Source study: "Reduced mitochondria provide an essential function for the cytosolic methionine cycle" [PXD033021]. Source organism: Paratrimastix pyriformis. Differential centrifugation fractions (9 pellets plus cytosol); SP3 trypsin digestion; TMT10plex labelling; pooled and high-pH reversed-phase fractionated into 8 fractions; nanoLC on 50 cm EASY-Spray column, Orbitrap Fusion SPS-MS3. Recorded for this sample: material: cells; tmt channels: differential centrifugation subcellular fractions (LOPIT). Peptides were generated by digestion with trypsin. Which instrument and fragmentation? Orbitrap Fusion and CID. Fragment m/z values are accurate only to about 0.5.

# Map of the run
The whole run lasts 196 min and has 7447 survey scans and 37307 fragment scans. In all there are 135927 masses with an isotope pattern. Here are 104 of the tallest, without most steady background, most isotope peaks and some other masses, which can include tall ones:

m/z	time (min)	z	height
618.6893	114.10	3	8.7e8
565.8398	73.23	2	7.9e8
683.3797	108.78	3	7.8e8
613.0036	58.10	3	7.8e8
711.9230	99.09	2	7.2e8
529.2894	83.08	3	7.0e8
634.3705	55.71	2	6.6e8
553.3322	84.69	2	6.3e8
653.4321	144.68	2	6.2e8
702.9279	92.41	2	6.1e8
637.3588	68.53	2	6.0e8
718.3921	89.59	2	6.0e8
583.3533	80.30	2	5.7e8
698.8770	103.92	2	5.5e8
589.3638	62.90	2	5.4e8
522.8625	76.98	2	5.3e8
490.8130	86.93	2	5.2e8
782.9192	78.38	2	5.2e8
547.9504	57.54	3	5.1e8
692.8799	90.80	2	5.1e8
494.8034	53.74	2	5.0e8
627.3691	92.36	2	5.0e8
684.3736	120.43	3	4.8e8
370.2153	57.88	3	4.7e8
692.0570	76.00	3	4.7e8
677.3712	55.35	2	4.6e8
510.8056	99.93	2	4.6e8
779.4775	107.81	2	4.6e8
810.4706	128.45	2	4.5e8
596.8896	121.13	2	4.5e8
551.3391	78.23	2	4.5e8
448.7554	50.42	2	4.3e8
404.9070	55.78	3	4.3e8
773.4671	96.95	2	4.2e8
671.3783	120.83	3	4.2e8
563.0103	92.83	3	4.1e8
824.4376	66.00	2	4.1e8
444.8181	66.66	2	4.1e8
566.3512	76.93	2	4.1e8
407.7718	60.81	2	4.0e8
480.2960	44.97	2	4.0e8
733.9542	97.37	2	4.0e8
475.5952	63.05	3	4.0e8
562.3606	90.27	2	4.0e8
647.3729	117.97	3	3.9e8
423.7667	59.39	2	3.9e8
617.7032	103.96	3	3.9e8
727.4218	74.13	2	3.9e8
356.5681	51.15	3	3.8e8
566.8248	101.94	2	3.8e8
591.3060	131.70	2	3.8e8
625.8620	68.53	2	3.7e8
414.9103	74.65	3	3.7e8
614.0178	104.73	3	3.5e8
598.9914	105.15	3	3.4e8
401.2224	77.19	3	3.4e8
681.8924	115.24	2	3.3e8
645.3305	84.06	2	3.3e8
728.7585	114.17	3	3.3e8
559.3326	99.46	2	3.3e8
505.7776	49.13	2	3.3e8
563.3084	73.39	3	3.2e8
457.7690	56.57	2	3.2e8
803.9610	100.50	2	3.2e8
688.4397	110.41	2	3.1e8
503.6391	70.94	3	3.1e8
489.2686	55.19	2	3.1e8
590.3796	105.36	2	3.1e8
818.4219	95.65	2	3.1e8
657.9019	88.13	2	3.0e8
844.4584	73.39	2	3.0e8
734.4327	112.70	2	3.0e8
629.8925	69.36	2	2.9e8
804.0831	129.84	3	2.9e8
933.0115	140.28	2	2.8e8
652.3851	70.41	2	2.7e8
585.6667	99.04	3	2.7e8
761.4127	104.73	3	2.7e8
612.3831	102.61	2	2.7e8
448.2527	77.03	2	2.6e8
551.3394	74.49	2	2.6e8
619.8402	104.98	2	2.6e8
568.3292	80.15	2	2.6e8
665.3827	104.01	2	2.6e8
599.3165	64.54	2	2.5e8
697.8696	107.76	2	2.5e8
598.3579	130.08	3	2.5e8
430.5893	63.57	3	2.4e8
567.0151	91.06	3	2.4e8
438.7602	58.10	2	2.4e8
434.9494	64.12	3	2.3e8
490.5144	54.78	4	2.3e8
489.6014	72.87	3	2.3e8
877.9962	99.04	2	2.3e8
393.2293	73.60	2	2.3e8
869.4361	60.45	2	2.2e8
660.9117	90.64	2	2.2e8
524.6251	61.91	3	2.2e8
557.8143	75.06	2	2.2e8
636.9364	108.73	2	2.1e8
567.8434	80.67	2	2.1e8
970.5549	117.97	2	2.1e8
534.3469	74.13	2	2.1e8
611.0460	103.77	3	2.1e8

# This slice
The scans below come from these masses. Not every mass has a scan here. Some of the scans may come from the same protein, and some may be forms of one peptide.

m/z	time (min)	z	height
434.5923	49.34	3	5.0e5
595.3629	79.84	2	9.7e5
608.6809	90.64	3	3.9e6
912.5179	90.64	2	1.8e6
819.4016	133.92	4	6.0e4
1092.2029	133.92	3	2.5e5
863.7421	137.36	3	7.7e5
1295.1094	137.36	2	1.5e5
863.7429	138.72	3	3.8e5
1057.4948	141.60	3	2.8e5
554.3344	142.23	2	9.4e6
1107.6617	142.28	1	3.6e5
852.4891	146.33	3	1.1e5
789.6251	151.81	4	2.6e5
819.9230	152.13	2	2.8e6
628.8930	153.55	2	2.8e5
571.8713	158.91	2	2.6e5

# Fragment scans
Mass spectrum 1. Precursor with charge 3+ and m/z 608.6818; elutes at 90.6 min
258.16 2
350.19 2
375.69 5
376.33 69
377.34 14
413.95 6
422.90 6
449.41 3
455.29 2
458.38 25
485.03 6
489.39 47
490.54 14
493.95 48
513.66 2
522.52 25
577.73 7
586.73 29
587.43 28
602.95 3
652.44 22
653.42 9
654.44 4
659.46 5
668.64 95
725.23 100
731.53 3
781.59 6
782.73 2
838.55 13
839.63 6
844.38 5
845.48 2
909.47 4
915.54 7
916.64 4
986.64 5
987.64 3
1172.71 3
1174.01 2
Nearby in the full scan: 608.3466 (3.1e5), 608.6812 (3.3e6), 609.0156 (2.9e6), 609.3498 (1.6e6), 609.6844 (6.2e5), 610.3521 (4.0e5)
Best candidate: (+229.16)-QGSAGTLAAGEYLK(+229.16)
Est. probability: 99%
What each peak is:
376.33,y1
377.34,y1 13C
413.95,b7-18^2
422.90,b7^2
449.41,b8-18^2
455.29,y6^2
458.38,b8^2
489.39,y2
490.54,y2 13C
493.95,b9^2
522.52,b10^2
586.73,b11^2
652.44,y3
653.42,y3 13C
659.46,b12-18^2
668.64,b12^2
725.23,b13^2
731.53,b6
781.59,y4
782.73,y4 13C
838.55,y5
839.63,y5 13C
844.38,b7
845.48,b7 13C
909.47,y6
915.54,b8
916.64,b8 13C
986.64,b9
987.64,b9 13C
1172.71,b11

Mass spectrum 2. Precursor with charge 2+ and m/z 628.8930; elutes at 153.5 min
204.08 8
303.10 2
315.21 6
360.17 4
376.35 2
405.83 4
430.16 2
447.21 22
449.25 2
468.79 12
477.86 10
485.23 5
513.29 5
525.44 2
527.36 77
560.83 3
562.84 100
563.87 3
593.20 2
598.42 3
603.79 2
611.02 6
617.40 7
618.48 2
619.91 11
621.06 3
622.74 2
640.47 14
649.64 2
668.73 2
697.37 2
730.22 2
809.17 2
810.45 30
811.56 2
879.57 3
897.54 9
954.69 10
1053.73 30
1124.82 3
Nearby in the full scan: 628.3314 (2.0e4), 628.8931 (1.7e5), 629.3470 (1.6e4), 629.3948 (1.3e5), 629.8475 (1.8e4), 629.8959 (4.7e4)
Best candidate: (+229.16)-LALLGISGVAN
Est. probability: 99%
What each peak is:
204.08,y2
303.10,y3
315.21,a1
360.17,y4
430.16,y5-17
447.21,y5
527.36,b3
617.40,y7
618.48,y7 13C
619.91,precursor-18^2
640.47,b4
697.37,b5
810.45,b6
811.56,b6 13C
879.57,b7-18
897.54,b7
954.69,b8
1053.73,b9
1124.82,b10

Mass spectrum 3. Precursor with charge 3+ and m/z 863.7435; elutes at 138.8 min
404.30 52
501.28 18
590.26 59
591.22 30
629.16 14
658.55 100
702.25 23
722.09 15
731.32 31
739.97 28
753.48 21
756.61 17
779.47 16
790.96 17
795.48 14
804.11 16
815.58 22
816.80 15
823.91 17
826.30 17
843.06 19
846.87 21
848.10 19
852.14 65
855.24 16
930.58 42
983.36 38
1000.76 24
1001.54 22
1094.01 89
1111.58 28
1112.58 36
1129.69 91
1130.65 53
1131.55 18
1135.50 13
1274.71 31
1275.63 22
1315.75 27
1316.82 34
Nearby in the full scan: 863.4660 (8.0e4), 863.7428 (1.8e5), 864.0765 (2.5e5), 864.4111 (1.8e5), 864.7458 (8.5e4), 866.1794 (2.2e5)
Best candidate: (+229.16)-TLEELN(+0.98)AQWYQDDYWTQR
Est. probability: 98%
What each peak is:
404.30,y3
590.26,y4
591.22,y4 13C
658.55,b9^2
722.09,y10-18^2
739.97,b10^2
753.48,y5
804.11,b11^2
815.58,b5
930.58,b6
983.36,y7
1000.76,b14^2
1111.58,y8
1129.69,b8
1130.65,b8 13C
1274.71,y9
1275.63,y9 13C
1315.75,b9

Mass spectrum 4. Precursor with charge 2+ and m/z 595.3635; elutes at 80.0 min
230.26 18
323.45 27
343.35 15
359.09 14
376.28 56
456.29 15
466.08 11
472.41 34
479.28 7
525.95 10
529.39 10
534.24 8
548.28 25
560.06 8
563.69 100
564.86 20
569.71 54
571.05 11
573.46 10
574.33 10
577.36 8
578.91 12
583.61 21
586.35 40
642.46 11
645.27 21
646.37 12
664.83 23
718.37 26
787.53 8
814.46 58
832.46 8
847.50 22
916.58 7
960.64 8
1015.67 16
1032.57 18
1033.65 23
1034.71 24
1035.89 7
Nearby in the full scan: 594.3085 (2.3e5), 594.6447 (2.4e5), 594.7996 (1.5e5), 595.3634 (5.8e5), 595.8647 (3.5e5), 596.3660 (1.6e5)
Best candidate: (+229.16)-IEGIGDK(+229.16)
Est. probability: 95%
What each peak is:
343.35,b1
376.28,y1
472.41,b2
529.39,b3
548.28,y3
586.35,precursor-18^2
642.46,b4
718.37,y5
814.46,b6
847.50,y6

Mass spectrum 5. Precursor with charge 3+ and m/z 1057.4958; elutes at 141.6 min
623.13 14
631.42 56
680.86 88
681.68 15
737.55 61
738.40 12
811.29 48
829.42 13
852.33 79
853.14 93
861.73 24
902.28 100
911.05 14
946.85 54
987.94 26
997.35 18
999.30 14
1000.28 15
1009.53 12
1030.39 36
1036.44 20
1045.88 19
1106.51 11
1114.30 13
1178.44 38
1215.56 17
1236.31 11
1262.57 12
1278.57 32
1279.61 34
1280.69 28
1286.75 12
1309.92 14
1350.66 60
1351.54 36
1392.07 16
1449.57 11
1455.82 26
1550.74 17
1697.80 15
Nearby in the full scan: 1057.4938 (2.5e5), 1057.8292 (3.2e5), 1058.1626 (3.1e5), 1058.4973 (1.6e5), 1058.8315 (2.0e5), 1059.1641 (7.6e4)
Best candidate: (+229.16)-LFEFNEHDVLFTVATDSM(+15.99)EM(+15.99)YQSR
Est. probability: 99%
What each peak is:
631.42,b8^2
680.86,b9^2
737.55,b10^2
811.29,b11^2
829.42,y6
861.73,b12^2
902.28,b13-18^2
911.05,b13^2
946.85,b14^2
997.35,b15^2
1009.53,b6
1045.88,b16-18^2
1178.44,y9
1236.31,b19^2
1262.57,y10-17
1279.61,y10
1280.69,y10 13C
1309.92,b20^2
1350.66,y11
1351.54,y11 13C
1449.57,y12
1550.74,y13
1697.80,y14

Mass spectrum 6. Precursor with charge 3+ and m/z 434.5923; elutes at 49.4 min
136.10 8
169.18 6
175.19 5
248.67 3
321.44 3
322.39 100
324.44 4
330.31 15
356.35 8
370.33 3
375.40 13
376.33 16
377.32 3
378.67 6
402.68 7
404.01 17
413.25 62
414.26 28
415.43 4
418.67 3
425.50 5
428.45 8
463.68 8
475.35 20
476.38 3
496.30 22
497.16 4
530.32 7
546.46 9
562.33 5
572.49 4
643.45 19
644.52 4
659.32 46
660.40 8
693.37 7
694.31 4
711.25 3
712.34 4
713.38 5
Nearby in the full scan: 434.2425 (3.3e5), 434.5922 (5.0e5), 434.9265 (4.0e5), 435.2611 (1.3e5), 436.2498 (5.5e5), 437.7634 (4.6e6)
Best candidate: (+229.16)-EHYPAVK(+229.16)
Est. probability: 99%
What each peak is:
136.10,Y immonium
248.67,b2^2
322.39,y4^2
330.31,b3^2
376.33,y1
377.32,y1 13C
378.67,b4^2
404.01,y5^2
475.35,y2
476.38,y2 13C
496.30,b2
497.16,b2 13C
546.46,y3
643.45,y4
644.52,y4 13C
659.32,b3
660.40,b3 13C

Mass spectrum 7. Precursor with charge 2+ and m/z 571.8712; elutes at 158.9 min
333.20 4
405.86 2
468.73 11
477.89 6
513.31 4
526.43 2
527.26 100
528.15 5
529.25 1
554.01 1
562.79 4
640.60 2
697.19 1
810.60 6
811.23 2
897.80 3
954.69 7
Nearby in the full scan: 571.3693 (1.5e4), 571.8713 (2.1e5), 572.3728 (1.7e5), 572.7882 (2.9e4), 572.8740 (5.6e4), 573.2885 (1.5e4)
Relative to scan 2, the neutral mass is about 114.04 Da lighter. The peaks in common include scan 2's b3, b6, b7 and b8. Moved by the same mass: that scan's y5 to 333.20 (y4 here).
Best candidate: (+229.16)-LALLGISGVA
Est. probability: 99%
What each peak is:
333.20,y4
527.26,b3
528.15,b3 13C
562.79,precursor-18^2
810.60,b6
897.80,b7
954.69,b8

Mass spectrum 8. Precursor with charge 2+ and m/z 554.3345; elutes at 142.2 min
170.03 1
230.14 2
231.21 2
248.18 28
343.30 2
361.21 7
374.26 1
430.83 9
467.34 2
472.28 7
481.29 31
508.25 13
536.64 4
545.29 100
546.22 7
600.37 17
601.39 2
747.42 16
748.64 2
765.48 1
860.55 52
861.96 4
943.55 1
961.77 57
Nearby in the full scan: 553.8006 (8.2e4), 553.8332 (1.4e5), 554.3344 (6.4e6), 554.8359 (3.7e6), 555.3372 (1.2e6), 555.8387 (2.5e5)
Best candidate: (+229.16)-LSGIFLTQ
Est. probability: 99%
What each peak is:
230.14,y2-18
248.18,y2
343.30,b1
361.21,y3
508.25,y4
545.29,precursor-18^2
600.37,b4
601.39,b4 13C
747.42,b5
860.55,b6
943.55,b7-18
961.77,b7

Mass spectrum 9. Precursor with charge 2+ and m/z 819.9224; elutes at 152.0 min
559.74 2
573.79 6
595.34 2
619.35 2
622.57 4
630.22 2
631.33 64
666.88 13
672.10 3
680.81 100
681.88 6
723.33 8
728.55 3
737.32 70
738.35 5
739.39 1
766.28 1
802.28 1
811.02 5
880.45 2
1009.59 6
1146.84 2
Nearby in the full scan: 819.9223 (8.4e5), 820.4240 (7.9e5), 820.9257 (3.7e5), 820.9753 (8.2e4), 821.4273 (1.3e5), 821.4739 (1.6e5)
Relative to scan 5, the neutral mass is about 1531.64 Da lighter. Shared peaks include that scan's b6, b8^2, b9^2 and b10^2.
Best candidate: (+229.16)-LFEFNEHDVLF
Est. probability: 99%
What each peak is:
573.79,b7^2
619.35,b3
631.33,b8^2
680.81,b9^2
737.32,b10^2
811.02,precursor-18^2
880.45,b5
1009.59,b6

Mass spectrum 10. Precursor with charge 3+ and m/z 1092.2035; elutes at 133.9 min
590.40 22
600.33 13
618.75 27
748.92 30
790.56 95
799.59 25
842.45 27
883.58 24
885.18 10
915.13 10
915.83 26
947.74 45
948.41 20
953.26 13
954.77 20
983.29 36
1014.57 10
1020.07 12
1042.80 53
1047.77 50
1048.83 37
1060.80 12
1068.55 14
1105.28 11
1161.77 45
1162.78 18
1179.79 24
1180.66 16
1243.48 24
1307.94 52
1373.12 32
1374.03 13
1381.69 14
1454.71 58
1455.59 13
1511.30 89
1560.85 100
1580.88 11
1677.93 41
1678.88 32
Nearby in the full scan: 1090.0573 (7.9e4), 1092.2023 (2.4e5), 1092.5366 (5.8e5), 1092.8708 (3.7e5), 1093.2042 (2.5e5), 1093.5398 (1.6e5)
Best candidate: (+229.16)-LQELEAEHGPYTPAQAEIDYQMYLVH
Est. probability: 99%
What each peak is:
590.40,b8^2
748.92,b11^2
790.56,y6
799.59,b12^2
883.58,b14^2
947.74,b15^2
983.29,b16^2
1020.07,y17^2
1042.80,b7
1047.77,b17^2
1068.55,y8
1161.77,b19^2 or b8-18
1179.79,b8
1180.66,b8 13C
1243.48,b20^2
1373.12,b22^2
1381.69,y11
1580.88,y13
1677.93,y14
1678.88,y14 13C

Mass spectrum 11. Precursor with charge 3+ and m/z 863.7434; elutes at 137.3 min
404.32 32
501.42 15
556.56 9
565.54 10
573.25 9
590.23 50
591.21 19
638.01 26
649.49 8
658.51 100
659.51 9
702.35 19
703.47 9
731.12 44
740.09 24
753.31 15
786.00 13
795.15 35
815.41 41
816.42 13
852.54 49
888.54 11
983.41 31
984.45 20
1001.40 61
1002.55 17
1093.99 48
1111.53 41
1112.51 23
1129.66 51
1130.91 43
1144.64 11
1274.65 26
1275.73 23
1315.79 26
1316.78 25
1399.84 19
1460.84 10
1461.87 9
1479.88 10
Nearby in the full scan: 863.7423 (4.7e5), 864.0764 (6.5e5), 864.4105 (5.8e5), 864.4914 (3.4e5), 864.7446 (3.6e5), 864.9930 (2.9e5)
Same precursor as scan 3, but 2 min earlier. The peaks in common include scan 3's b9^2, b10^2, y3, y4, y5, y7, y8 and y9.
Best candidate: (+229.16)-TLEELN(+0.98)AQWYQDDYWTQR
Est. probability: 85%
Other candidates: none of these - 15%
What each peak is:
404.32,y3
501.42,b7^2
556.56,y8^2 or b8-18^2
565.54,b8^2
573.25,b3 or y4-17
590.23,y4
591.21,y4 13C
638.01,y9^2
649.49,b9-18^2
658.51,b9^2
702.35,b4
703.47,b4 13C
731.12,y10^2
740.09,b10^2
753.31,y5
786.00,y11-18^2
795.15,y11^2
815.41,b5
816.42,b5 13C
852.54,b12-18^2
983.41,y7
984.45,y7 13C
1001.40,b7
1002.55,b7 13C
1093.99,b15^2
1111.53,y8
1112.51,y8 13C
1129.66,b8
1274.65,y9
1275.73,y9 13C
1315.79,b9
1316.78,b9 13C
1460.84,y10 or b10-18

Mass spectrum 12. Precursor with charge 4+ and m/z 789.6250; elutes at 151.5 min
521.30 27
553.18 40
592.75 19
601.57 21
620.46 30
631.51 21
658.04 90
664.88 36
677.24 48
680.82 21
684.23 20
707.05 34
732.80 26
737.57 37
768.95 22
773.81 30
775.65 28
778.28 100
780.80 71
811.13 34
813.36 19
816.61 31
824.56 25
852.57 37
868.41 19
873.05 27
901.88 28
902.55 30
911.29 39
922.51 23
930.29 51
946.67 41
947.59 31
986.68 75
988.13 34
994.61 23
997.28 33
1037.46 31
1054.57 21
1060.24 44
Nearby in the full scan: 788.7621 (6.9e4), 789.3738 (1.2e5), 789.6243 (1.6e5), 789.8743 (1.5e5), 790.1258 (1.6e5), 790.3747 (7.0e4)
Best candidate: (+229.16)-LFEFNEHDVLFTVATDSM(+15.99)EMYQSR isolated at M+1
Est. probability: 85%
Other candidates: none of these - 15%
What each peak is:
553.18,y4
631.51,b8^2
680.82,b9^2
684.23,y5
737.57,b10^2
811.13,b11^2
813.36,y6
911.29,b13^2
946.67,b14^2
997.28,b15^2
1054.57,b16^2

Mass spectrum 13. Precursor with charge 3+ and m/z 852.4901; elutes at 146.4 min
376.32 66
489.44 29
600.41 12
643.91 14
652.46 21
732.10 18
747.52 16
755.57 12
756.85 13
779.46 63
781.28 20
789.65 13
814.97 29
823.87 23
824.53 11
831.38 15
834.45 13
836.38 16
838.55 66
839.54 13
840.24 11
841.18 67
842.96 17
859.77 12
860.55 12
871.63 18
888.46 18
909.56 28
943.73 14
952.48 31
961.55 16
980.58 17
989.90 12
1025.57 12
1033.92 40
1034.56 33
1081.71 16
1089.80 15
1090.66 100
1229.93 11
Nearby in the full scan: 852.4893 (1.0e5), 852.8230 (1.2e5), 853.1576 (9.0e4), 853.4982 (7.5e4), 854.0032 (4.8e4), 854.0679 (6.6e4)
Compared with scan 1, this peptide measures about 731.42 Da heavier. Shared peaks include scan 1's y1, y2, y3, y5 and y6. Shifted by that mass, divided by the ion's charge: scan 1's b8^2 to 823.87 (b15^2 here), b9^2 to 859.77 (b16^2 here), b10^2 to 888.46 (b17^2 here), b11^2 to 952.48 (b18^2 here), b12^2 to 1033.92 (b19^2 here).
Best candidate: (+229.16)-LSGIFLTQGSAGTLAAGEYLK(+229.16)
Est. probability: 99%
What each peak is:
376.32,y1
489.44,y2
600.41,b4
643.91,b11-18^2
652.46,y3
732.10,b13^2
747.52,b5
779.46,b14-18^2
814.97,b15-18^2
823.87,b15^2
838.55,y5
839.54,y5 13C
859.77,b16^2
888.46,b17^2
909.56,y6
943.73,b18-18^2 or b7-18
952.48,b18^2
961.55,b7
980.58,y7
1033.92,b19^2
1081.71,b20-18^2
1089.80,b8
1090.66,b20^2

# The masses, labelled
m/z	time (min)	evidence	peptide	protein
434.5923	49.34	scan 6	(+229.16)-EHYPAVK(+229.16)	Trehalase (A0ABQ8UFV5)
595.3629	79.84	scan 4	(+229.16)-IEGIGDK(+229.16)	Trehalase (A0ABQ8UFV5)
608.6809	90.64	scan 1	(+229.16)-QGSAGTLAAGEYLK(+229.16)	Trehalase (A0ABQ8UFV5)
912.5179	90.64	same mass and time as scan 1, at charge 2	(+229.16)-QGSAGTLAAGEYLK(+229.16)	Trehalase (A0ABQ8UFV5)
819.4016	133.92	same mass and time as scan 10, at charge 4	(+229.16)-LQELEAEHGPYTPAQAEIDYQMYLVH	Trehalase (A0ABQ8UFV5)
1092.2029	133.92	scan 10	(+229.16)-LQELEAEHGPYTPAQAEIDYQMYLVH	Trehalase (A0ABQ8UFV5)
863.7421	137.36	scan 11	(+229.16)-TLEELN(+0.98)AQWYQDDYWTQR	Trehalase (A0ABQ8UFV5)
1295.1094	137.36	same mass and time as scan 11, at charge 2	(+229.16)-TLEELN(+0.98)AQWYQDDYWTQR	Trehalase (A0ABQ8UFV5)
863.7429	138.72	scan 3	(+229.16)-TLEELN(+0.98)AQWYQDDYWTQR	Trehalase (A0ABQ8UFV5)
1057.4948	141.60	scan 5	(+229.16)-LFEFNEHDVLFTVATDSM(+15.99)EM(+15.99)YQSR	Trehalase (A0ABQ8UFV5)
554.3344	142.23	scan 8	(+229.16)-LSGIFLTQ	Trehalase (A0ABQ8UFV5)
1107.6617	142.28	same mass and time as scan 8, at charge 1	(+229.16)-LSGIFLTQ	Trehalase (A0ABQ8UFV5)
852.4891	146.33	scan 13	(+229.16)-LSGIFLTQGSAGTLAAGEYLK(+229.16)	Trehalase (A0ABQ8UFV5)
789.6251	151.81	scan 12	(+229.16)-LFEFNEHDVLFTVATDSM(+15.99)EMYQSR isolated at M+1	Trehalase (A0ABQ8UFV5)
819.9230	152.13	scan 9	(+229.16)-LFEFNEHDVLF	Trehalase (A0ABQ8UFV5)
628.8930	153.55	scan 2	(+229.16)-LALLGISGVAN	Trehalase (A0ABQ8UFV5)
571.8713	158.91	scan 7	(+229.16)-LALLGISGVA	Trehalase (A0ABQ8UFV5)

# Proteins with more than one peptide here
- Scans 1, 2, 3, 4, 5, 6, 7, 8, 9, 10, 11, 12 and 13: 11 peptides of Trehalase (PAPYR_6111, A0ABQ8UFV5). These scans cover residues 816-843, 865-871, 922-932, 942-991 and 1023-1040 of its 1071 residues.